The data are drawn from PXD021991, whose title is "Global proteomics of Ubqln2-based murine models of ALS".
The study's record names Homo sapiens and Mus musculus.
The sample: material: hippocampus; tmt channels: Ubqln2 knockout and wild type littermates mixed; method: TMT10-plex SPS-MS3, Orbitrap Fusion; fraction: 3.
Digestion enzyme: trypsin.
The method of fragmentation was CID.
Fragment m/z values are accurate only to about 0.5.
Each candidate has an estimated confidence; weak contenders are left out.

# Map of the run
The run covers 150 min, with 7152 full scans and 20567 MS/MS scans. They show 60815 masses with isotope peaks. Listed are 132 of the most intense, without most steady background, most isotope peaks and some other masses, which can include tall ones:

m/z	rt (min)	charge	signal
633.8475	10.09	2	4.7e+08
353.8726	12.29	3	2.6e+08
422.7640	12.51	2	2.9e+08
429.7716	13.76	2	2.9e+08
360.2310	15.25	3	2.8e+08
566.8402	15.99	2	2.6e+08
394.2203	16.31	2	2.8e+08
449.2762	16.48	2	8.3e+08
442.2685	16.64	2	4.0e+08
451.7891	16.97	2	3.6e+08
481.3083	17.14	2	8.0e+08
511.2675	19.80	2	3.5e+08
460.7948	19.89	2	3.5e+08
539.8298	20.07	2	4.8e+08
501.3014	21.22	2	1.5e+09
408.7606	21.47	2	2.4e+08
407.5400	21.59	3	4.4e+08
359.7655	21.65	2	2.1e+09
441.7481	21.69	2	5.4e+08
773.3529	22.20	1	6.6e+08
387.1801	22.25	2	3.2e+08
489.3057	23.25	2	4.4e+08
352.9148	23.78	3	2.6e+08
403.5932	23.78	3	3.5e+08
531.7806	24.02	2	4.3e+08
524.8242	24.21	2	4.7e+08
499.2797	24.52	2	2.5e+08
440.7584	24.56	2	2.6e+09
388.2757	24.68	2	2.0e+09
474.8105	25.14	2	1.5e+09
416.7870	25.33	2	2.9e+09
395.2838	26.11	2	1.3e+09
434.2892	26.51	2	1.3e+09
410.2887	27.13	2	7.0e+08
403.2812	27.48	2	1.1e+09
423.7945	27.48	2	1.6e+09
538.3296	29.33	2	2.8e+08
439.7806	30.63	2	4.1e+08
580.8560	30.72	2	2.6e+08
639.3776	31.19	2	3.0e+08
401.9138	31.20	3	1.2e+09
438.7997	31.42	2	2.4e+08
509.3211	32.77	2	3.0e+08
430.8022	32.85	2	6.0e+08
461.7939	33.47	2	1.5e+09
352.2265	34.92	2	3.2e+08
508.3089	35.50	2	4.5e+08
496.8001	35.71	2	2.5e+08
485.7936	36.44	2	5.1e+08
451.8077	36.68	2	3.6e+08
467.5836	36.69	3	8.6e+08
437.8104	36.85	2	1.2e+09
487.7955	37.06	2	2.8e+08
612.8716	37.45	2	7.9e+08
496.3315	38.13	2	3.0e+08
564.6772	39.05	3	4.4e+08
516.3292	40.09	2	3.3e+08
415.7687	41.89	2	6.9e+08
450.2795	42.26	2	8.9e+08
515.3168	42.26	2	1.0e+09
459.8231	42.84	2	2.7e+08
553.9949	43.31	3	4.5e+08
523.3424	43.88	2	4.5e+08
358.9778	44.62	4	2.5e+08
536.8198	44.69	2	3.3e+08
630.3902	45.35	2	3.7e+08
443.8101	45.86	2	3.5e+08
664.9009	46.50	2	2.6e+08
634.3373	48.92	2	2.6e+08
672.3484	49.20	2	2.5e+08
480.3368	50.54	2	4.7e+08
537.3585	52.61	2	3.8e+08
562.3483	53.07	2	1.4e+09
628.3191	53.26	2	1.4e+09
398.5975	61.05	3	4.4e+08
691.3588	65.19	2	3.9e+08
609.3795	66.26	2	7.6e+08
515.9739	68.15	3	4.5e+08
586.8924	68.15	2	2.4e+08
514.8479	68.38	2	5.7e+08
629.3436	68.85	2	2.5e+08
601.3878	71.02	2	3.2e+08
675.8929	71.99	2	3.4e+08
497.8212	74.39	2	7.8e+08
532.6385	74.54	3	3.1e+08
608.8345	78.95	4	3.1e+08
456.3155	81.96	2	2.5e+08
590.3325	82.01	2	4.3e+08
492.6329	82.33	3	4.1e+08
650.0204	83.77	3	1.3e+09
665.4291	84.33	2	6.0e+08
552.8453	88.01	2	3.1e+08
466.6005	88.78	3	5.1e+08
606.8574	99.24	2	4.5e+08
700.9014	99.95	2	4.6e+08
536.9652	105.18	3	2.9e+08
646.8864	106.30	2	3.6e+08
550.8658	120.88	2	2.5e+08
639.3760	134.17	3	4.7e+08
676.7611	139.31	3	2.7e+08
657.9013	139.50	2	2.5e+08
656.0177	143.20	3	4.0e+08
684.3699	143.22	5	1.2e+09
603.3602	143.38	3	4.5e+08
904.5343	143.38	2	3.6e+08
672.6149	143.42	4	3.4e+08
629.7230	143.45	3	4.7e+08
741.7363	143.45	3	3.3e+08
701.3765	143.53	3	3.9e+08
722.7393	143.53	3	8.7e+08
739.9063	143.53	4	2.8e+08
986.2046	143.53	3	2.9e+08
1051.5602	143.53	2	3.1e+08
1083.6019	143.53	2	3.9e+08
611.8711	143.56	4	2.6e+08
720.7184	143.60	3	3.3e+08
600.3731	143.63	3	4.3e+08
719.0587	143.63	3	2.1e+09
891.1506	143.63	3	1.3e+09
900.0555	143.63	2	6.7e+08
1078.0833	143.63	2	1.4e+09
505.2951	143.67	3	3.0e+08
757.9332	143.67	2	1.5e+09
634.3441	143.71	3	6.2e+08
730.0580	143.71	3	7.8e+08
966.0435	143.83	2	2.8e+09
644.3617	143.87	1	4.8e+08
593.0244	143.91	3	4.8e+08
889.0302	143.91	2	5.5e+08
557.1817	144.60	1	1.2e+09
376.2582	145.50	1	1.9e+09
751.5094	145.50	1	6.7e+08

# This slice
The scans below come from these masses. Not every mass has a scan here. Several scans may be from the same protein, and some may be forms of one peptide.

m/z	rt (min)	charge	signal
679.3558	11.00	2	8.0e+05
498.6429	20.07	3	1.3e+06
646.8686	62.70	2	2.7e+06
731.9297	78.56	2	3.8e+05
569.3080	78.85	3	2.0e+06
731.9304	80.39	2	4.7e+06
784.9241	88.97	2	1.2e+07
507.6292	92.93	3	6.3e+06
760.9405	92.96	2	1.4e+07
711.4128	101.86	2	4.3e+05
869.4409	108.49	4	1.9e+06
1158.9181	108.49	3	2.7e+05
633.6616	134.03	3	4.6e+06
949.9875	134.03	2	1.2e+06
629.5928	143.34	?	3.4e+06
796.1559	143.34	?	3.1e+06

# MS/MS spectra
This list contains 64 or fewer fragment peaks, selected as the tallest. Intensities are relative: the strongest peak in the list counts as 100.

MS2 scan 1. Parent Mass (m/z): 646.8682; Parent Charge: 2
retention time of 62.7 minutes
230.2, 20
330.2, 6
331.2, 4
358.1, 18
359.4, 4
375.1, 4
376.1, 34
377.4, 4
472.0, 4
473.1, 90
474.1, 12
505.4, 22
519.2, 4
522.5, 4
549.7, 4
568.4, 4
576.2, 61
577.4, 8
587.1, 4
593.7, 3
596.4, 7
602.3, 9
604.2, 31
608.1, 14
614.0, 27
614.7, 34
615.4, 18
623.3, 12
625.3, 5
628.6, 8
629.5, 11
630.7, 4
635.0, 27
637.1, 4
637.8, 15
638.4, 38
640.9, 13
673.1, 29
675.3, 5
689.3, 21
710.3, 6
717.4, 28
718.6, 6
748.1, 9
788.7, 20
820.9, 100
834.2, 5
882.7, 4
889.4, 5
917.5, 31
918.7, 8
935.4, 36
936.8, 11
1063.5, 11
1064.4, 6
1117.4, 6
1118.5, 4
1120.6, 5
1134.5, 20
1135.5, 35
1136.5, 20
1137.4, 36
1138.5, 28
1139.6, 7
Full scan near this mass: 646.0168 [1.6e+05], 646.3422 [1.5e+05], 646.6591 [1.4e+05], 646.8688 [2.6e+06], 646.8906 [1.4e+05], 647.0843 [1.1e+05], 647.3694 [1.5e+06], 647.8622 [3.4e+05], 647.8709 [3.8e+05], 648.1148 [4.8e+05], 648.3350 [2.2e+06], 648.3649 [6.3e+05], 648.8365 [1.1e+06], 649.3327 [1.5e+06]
Call: (+229.16)-QDMLAEK(+229.16) [99%]
Protein: Guanine nucleotide-binding protein G(olf) subunit alpha (Gnal, Q8CGK7)
Peak identities: 473.1 [b2]; 576.2 [y3 or a3]; 935.4 [y6]; 376.1 [y1]; 917.5 [b6]; 604.2 [b3]; 717.4 [b4]; 505.4 [y2]; 689.3 [y4]; 358.1 [b1]; 637.8 [prec-H2O^2]; 474.1 [b2+i]; 918.7 [b6+i]; 330.2 [a1]; 718.6 [b4+i]; 889.4 [a6]; 587.1 [b3-NH3]

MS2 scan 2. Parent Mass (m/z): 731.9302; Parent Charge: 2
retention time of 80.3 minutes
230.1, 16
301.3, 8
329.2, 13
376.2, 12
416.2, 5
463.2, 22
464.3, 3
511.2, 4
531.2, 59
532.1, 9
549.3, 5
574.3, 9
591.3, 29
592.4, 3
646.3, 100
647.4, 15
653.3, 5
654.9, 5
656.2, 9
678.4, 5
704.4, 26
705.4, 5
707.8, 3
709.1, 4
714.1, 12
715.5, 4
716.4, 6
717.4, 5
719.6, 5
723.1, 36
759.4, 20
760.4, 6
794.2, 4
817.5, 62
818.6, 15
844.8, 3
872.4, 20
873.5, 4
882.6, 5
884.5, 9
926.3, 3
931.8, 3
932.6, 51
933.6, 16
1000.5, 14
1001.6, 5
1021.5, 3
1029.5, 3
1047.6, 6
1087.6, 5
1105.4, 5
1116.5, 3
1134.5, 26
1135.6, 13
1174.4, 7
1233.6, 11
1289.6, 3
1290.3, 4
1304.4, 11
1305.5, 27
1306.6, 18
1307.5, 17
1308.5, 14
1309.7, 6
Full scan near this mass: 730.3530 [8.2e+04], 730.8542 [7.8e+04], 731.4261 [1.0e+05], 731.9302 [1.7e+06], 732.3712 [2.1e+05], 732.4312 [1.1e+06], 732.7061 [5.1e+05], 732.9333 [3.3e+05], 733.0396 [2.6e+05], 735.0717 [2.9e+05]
Call: (+229.16)-VSN(+0.98)DIIQSK(+229.16) [99%]
Protein: Neural cell adhesion molecule 2 (Ncam2, O35136)
Peak identities: 646.3 [b4]; 817.5 [y5]; 531.2 [b3]; 932.6 [y6]; 723.1 [prec-H2O^2]; 591.3 [y3]; 1134.5 [y8]; 704.4 [y4]; 463.2 [y2]; 872.4 [b6]; 759.4 [b5]; 933.6 [y6+i]; 818.6 [y5+i]; 647.4 [b4+i]; 1000.5 [b7]; 1135.6 [y8+i]; 329.2 [b1]; 376.2 [y1]; 532.1 [b3+i]; 574.3 [y3-NH3]; 301.3 [a1]; 760.4 [b5+i]; 1047.6 [y7]; 705.4 [y4+i]; 416.2 [b2]; 1001.6 [b7+i]; 1087.6 [b8]; 873.5 [b6+i]; 464.3 [y2+i]; 592.4 [y3+i]; 1029.5 [y7-H2O]; 1116.5 [y8-H2O]

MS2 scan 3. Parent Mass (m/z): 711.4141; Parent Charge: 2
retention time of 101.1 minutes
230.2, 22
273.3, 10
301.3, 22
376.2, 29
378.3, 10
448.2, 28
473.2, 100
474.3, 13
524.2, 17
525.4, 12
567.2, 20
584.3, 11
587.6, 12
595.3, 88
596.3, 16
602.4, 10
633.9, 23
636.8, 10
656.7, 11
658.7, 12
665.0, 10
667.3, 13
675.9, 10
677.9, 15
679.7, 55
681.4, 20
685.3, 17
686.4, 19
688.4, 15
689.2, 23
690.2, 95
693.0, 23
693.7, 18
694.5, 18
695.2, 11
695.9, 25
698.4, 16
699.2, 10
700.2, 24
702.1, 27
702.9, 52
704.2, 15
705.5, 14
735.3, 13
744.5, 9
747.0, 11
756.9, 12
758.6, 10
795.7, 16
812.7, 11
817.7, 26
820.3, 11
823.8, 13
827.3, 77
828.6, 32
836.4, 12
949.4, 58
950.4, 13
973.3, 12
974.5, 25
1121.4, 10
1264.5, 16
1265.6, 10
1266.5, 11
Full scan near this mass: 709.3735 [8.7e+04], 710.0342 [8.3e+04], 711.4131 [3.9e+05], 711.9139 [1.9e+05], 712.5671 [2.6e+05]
Call: (+229.16)-AFFPQEPK(+229.16) [98%]
Protein: E3 ubiquitin-protein ligase MYCBP2 (Mycbp2, Q7TPH6)
Peak identities: 473.2 [y2]; 595.3 [b3]; 827.3 [y5]; 949.4 [b6]; 376.2 [y1]; 448.2 [b2]; 974.5 [y6]; 567.2 [a3]; 596.3 [b3+i]; 474.3 [y2+i]; 950.4 [b6+i]; 820.3 [b5]; 602.4 [y3]

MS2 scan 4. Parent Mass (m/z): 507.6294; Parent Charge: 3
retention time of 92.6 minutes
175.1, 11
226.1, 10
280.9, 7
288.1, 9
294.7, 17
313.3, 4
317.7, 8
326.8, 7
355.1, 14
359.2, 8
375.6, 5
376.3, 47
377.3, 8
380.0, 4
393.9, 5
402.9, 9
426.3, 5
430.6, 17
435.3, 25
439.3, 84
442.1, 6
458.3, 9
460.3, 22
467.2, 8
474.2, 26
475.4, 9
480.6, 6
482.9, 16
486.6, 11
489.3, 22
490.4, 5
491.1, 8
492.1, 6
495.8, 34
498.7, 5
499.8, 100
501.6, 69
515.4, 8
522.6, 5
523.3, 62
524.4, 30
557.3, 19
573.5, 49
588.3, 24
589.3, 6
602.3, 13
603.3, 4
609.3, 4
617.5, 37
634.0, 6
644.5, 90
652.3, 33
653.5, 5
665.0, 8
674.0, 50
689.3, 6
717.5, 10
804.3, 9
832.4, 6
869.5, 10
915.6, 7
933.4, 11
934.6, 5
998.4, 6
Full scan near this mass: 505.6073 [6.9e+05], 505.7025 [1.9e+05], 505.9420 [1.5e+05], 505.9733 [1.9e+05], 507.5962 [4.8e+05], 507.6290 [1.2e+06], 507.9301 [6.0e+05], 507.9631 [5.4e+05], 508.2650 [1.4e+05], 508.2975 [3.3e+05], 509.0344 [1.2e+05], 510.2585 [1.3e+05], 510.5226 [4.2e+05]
Call: (+229.16)-EVVSPQEFK(+229.16) [99%]
Protein: Neural cell adhesion molecule 2 (Ncam2, O35136)
Peak identities: 499.8 [b7^2]; 644.5 [b4]; 439.3 [y5^2]; 501.6 [prec-H2O^3]; 523.3 [y2]; 573.5 [b8^2]; 376.3 [y1]; 652.3 [y3]; 435.3 [b6^2]; 557.3 [b3]; 482.9 [y6^2]; 869.5 [b6]; 458.3 [b2]; 359.2 [b1]; 377.3 [y1+i]; 326.8 [y3^2]; 998.4 [b7]; 426.3 [b6-H2O^2]; 653.5 [y3+i]

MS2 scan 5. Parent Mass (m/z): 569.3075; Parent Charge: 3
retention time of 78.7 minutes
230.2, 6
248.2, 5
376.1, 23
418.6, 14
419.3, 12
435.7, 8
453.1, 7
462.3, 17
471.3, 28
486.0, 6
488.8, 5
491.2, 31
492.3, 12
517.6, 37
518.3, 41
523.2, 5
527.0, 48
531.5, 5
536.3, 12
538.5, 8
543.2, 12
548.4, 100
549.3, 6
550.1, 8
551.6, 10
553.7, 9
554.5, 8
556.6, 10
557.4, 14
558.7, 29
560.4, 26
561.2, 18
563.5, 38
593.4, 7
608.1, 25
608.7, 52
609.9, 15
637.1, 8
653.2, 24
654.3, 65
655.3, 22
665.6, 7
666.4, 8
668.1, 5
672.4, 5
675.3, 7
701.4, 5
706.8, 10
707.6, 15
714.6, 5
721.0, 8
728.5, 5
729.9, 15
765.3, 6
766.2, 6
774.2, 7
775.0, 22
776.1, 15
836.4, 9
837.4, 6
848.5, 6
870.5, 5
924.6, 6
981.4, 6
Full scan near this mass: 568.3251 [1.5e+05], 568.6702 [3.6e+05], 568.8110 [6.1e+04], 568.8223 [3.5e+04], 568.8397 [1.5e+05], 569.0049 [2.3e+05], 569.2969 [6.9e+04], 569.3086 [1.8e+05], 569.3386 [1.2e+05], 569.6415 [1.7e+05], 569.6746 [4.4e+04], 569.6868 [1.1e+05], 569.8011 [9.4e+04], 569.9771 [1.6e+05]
Call: (+229.16)-SYSVVASEYDK(+229.16) [99%]
Protein: E3 ubiquitin-protein ligase MYCBP2 (Mycbp2, Q7TPH6)
Peak identities: 654.3 [y3]; 608.7 [b9^2]; 527.0 [b8^2]; 563.5 [prec-H2O^3]; 517.6 [b8-H2O^2]; 491.2 [y2]; 471.3 [y6^2]; 376.1 [y1]; 655.3 [y3+i]; 418.6 [b6^2]; 492.3 [y2+i]; 836.4 [b6]; 435.7 [y5^2]; 666.4 [b4]; 837.4 [b6+i]; 870.5 [y5]

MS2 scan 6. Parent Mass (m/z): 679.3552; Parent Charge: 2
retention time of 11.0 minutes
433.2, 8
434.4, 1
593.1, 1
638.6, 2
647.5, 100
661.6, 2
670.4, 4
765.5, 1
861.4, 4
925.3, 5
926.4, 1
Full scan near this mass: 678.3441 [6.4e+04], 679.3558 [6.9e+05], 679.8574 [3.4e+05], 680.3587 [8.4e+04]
Call: unknown

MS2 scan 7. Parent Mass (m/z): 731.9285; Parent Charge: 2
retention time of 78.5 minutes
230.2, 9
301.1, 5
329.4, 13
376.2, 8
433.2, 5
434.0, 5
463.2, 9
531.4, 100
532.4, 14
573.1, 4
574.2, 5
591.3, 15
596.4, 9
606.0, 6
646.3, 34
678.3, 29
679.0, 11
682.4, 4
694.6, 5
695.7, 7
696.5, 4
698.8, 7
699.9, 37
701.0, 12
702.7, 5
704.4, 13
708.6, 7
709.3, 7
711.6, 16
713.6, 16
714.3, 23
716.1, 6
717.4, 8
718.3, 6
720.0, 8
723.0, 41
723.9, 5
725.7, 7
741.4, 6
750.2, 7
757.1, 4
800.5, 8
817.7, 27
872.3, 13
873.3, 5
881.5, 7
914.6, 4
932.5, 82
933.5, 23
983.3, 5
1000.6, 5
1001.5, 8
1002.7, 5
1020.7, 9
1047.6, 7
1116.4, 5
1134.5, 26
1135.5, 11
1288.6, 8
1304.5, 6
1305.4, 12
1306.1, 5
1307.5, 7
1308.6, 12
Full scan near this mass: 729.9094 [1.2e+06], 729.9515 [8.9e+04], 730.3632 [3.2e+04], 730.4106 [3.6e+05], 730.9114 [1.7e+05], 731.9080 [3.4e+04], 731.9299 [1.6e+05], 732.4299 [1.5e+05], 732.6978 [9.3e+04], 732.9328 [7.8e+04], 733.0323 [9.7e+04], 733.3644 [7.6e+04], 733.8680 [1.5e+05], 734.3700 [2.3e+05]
The same precursor as scan 2, but 2 min earlier. Recurring here: that scan's y1, y2, y3, y4, y5, y6, y7 and y8.
Call: (+229.16)-VSN(+0.98)DIIQSK(+229.16) [99%]
Protein: Neural cell adhesion molecule 2 (Ncam2, O35136)
Peak identities: 531.4 [b3]; 932.5 [y6]; 723.0 [prec-H2O^2]; 646.3 [b4]; 817.7 [y5]; 1134.5 [y8]; 933.5 [y6+i]; 591.3 [y3]; 532.4 [b3+i]; 329.4 [b1]; 704.4 [y4]; 872.3 [b6]; 1135.5 [y8+i]; 463.2 [y2]; 376.2 [y1]; 800.5 [y5-NH3]; 1047.6 [y7]; 741.4 [b5-H2O]; 301.1 [a1]; 1000.6 [b7]; 873.3 [b6+i]; 914.6 [y6-H2O]

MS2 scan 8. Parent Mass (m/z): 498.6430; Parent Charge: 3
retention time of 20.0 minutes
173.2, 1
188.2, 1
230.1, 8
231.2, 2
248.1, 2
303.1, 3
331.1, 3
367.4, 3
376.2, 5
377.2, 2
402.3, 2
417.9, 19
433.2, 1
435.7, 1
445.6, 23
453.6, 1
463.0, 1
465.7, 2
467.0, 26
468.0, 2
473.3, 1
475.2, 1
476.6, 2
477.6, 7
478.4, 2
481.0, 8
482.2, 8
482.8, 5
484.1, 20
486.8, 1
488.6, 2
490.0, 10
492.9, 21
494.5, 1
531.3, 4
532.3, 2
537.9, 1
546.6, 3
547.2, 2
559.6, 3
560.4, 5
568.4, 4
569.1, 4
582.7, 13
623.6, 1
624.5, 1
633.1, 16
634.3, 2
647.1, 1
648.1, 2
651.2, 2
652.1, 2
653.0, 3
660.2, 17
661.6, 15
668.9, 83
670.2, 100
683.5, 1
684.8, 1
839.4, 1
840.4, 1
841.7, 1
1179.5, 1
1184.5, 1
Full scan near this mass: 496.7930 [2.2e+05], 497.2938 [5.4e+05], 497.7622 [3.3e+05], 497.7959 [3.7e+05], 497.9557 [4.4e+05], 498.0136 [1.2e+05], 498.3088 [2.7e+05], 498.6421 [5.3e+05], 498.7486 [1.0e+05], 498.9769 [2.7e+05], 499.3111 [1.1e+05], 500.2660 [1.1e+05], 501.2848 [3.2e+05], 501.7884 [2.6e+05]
Call: (+229.16)-TAEETK(+229.16)K(+229.16) [98%]
Protein: A-kinase anchor protein 5 (Akap5, D3YVF0)
Peak identities: 492.9 [prec-H2O^3]; 417.9 [y3^2]; 660.2 [b4]; 582.7 [y6^2]; 482.2 [y4^2]; 376.2 [y1]; 531.3 [b3]; 331.1 [b1]; 303.1 [a1]; 559.6 [b6^2]; 367.4 [y2^2]; 547.2 [y5^2]; 377.2 [y1+i]

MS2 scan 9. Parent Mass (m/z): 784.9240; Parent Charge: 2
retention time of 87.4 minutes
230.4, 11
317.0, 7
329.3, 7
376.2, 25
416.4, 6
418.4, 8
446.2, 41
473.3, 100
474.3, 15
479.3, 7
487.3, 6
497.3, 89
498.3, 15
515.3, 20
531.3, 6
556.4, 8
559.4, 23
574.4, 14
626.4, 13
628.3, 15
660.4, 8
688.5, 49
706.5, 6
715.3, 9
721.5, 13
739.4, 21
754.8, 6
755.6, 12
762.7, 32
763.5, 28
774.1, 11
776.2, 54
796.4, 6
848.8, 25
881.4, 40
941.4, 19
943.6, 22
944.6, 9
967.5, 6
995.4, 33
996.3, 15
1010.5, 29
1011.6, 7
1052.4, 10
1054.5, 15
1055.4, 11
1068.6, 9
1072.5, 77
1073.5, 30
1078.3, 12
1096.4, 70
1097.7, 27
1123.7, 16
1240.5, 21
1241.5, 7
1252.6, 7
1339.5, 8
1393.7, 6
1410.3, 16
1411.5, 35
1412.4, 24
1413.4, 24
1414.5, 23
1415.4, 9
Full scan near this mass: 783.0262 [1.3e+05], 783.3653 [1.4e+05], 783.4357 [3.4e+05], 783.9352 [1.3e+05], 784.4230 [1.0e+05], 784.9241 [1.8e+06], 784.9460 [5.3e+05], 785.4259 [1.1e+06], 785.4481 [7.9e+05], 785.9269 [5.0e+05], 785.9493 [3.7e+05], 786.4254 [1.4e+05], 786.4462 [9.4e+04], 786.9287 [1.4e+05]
Call: (+229.16)-SEIEC(+57.02)FTPK(+229.16) [99%]
Protein: Metabotropic glutamate receptor 5 (Grm5, Q3UVX5)
Peak identities: 473.3 [y2]; 1096.4 [b7]; 776.2 [prec-H2O^2]; 688.5 [b4]; 446.2 [b2]; 881.4 [y5]; 995.4 [b6]; 1010.5 [y6]; 376.2 [y1]; 559.4 [b3]; 1123.7 [y7]; 996.3 [b6+i]; 474.3 [y2+i]; 574.4 [y3]; 721.5 [y4]; 660.4 [a4]; 556.4 [y3-H2O]; 1252.6 [y8]; 317.0 [b1]; 1011.6 [y6+i]; 967.5 [a6]; 531.3 [a3]

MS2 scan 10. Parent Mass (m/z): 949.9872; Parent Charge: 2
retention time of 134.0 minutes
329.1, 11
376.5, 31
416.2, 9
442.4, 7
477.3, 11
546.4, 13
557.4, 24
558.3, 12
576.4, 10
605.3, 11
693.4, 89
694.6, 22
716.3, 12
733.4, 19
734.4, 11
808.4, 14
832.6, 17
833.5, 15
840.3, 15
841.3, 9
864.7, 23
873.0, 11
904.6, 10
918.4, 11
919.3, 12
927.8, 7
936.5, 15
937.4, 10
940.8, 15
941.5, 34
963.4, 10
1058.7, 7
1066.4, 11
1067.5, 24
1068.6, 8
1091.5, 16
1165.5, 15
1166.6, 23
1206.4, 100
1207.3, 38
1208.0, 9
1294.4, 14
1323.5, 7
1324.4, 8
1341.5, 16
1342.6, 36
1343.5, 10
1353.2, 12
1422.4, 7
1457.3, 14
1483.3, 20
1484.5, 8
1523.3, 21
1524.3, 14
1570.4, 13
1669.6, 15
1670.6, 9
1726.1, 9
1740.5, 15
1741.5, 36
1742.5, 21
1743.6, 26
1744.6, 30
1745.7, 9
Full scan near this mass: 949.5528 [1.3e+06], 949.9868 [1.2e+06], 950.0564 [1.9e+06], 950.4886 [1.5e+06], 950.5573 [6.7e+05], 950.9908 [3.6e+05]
Call: (+229.16)-WC(+57.02)C(+57.02)QVQDFGLK(+229.16) [99%]
Protein: F-box/LRR-repeat protein 16 (Fbxl16, A2RT62)
Peak identities: 1206.4 [b7]; 693.4 [y4]; 1207.3 [b7+i]; 376.5 [y1]; 694.6 [y4+i]; 1091.5 [b6]; 936.5 [y6]; 940.8 [prec-H2O^2]; 808.4 [y5]; 546.4 [y3]; 918.4 [y6-H2O]; 576.4 [b2]; 963.4 [b5]; 937.4 [y6+i]; 416.2 [b1]; 1323.5 [y9]

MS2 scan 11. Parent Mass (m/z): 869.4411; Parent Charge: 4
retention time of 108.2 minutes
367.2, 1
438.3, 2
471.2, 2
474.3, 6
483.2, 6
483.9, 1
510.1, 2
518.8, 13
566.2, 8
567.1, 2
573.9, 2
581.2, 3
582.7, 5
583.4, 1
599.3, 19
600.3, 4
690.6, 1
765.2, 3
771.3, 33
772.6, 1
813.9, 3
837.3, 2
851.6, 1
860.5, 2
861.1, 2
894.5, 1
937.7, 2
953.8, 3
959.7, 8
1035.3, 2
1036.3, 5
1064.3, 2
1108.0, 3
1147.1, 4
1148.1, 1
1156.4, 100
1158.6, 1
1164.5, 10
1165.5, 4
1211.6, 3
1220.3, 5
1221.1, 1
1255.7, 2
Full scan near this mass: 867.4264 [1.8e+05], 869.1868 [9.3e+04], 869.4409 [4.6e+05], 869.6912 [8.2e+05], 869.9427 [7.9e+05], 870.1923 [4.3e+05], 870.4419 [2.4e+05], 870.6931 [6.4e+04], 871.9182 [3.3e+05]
Call: (+229.16)-GPSQPPTAAQPSGPVNMEETRPEGGYFSK(+229.16) [90%]
Protein: PALM2-AKAP2 fusion protein (Pakap, O54931)
Peak identities: 1156.4 [y19^2]; 771.3 [y19^3]; 599.3 [b4]; 518.8 [b9^2]; 1164.5 [b10]; 1036.3 [b9]; 1220.3 [y20^2]; 1147.1 [y19-H2O^2]; 600.3 [b4+i]; 1165.5 [b10+i]; 581.2 [b4-H2O]; 813.9 [y20^3]; 1255.7 [y21^2]; 1064.3 [y17^2]

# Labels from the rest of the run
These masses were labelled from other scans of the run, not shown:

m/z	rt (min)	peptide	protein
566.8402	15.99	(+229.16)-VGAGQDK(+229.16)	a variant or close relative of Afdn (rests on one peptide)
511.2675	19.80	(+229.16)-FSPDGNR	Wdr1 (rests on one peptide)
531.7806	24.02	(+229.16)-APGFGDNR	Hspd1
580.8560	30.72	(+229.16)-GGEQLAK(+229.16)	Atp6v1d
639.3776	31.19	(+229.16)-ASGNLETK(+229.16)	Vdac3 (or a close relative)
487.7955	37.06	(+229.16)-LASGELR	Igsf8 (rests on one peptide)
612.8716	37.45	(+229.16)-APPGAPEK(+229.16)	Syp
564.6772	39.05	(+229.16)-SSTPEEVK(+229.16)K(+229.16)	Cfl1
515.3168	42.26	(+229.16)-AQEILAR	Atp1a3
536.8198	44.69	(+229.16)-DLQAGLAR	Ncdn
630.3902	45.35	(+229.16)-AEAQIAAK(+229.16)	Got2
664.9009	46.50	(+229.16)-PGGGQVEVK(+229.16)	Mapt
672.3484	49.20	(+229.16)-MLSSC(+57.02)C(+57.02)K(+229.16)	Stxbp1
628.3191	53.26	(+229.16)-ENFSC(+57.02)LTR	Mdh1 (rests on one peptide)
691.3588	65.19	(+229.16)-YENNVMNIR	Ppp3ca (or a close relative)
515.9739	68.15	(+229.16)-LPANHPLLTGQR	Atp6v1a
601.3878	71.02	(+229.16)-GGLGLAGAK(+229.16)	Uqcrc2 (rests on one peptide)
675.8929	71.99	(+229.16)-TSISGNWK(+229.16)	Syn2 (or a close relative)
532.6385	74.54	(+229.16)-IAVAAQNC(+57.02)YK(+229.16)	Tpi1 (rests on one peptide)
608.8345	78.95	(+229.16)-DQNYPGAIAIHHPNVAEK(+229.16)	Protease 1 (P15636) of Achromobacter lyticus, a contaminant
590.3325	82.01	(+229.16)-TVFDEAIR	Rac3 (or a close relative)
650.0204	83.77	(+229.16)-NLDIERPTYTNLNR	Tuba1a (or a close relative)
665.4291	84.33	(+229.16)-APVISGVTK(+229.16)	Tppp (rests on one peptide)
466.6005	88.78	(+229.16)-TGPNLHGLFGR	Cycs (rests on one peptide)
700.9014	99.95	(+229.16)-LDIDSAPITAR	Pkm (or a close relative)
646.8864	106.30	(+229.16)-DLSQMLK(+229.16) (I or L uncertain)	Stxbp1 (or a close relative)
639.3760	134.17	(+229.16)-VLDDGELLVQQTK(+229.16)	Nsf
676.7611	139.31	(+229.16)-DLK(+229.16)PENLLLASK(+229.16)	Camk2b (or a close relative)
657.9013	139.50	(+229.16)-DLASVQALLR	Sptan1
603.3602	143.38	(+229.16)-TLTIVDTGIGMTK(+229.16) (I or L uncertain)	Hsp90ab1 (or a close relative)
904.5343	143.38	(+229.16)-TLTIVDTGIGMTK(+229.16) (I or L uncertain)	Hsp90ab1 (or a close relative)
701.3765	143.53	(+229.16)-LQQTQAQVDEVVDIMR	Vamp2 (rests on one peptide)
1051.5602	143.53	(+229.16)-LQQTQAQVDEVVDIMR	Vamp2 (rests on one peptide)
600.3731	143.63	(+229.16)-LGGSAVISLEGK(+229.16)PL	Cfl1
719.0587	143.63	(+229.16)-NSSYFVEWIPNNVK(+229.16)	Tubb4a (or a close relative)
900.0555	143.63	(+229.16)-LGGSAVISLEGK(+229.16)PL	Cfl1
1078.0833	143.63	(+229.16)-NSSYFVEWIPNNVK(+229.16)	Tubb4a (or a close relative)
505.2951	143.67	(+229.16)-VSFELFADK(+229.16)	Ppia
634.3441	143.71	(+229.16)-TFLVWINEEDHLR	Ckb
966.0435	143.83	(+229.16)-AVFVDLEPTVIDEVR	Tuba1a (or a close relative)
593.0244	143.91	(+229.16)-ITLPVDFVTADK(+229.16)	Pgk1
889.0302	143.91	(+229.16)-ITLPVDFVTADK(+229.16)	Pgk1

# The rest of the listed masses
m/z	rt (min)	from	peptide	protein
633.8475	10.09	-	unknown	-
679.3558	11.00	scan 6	unknown	-
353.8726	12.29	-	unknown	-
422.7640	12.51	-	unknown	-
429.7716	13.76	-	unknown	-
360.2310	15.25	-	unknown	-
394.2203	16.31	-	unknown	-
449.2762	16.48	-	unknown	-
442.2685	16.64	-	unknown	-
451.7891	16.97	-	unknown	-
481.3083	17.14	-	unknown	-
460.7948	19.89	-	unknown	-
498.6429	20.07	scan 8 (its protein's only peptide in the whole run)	(+229.16)-TAEETK(+229.16)K(+229.16)	Akap5 (rests on one peptide)
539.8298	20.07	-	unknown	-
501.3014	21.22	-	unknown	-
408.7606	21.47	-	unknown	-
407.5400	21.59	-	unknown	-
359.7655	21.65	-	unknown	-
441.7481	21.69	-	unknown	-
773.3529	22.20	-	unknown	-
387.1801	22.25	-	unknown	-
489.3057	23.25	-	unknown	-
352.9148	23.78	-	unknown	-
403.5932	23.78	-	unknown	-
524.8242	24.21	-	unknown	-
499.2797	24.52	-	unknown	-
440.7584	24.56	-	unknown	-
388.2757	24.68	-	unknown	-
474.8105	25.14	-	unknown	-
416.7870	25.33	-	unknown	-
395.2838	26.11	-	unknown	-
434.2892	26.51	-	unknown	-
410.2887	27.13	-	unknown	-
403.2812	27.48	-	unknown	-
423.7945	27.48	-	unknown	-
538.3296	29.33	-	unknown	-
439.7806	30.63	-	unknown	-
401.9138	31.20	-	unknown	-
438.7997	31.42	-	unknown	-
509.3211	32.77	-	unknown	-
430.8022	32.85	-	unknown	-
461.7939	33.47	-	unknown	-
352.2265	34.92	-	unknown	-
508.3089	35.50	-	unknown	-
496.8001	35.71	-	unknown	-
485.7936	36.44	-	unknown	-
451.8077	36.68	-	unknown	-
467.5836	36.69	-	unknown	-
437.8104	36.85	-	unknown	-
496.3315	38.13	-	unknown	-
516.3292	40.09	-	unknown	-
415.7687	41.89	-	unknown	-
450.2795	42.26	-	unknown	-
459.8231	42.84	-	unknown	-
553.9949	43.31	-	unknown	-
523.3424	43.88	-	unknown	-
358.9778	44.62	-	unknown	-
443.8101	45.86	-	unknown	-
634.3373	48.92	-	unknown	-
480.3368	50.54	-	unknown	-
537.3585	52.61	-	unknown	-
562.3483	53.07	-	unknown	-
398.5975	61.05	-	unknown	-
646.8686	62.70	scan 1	(+229.16)-QDMLAEK(+229.16)	Gnal
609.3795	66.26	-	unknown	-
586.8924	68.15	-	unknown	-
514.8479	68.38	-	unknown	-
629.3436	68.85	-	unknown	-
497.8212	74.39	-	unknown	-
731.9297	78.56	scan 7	(+229.16)-VSN(+0.98)DIIQSK(+229.16)	Ncam2
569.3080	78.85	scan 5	(+229.16)-SYSVVASEYDK(+229.16)	Mycbp2
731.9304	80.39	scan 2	(+229.16)-VSN(+0.98)DIIQSK(+229.16)	Ncam2
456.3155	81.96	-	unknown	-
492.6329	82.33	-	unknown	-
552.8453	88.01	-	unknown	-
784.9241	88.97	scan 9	(+229.16)-SEIEC(+57.02)FTPK(+229.16)	Grm5
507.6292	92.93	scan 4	(+229.16)-EVVSPQEFK(+229.16)	Ncam2
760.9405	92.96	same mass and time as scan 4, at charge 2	(+229.16)-EVVSPQEFK(+229.16)	Ncam2
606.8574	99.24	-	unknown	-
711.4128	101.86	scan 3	(+229.16)-AFFPQEPK(+229.16)	Mycbp2
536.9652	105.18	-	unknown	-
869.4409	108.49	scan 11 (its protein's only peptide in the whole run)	(+229.16)-GPSQPPTAAQPSGPVNMEETRPEGGYFSK(+229.16)	Pakap (rests on one peptide)
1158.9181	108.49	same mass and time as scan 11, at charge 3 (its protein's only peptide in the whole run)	(+229.16)-GPSQPPTAAQPSGPVNMEETRPEGGYFSK(+229.16)	Pakap (rests on one peptide)
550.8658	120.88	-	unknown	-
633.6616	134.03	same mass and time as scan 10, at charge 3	(+229.16)-WC(+57.02)C(+57.02)QVQDFGLK(+229.16)	Fbxl16
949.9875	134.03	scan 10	(+229.16)-WC(+57.02)C(+57.02)QVQDFGLK(+229.16)	Fbxl16
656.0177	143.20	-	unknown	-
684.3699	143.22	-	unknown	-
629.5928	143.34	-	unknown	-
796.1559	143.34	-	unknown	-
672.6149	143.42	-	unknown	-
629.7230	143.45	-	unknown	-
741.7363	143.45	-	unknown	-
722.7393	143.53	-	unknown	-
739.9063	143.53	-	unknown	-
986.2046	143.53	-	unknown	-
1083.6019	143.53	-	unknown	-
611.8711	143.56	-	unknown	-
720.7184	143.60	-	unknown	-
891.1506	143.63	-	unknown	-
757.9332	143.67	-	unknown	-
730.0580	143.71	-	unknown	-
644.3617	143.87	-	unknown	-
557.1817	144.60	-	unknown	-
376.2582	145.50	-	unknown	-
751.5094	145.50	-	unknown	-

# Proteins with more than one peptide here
- Scans 2, 4 and 7: 2 peptides of Neural cell adhesion molecule 2 (Ncam2, O35136). These scans cover residues 119-127 and 823-831 of its 837 residues.
- Scans 3 and 5: 2 peptides of E3 ubiquitin-protein ligase MYCBP2 (Mycbp2, Q7TPH6). These scans cover residues 2569-2576 and 3548-3558 of its 4749 residues.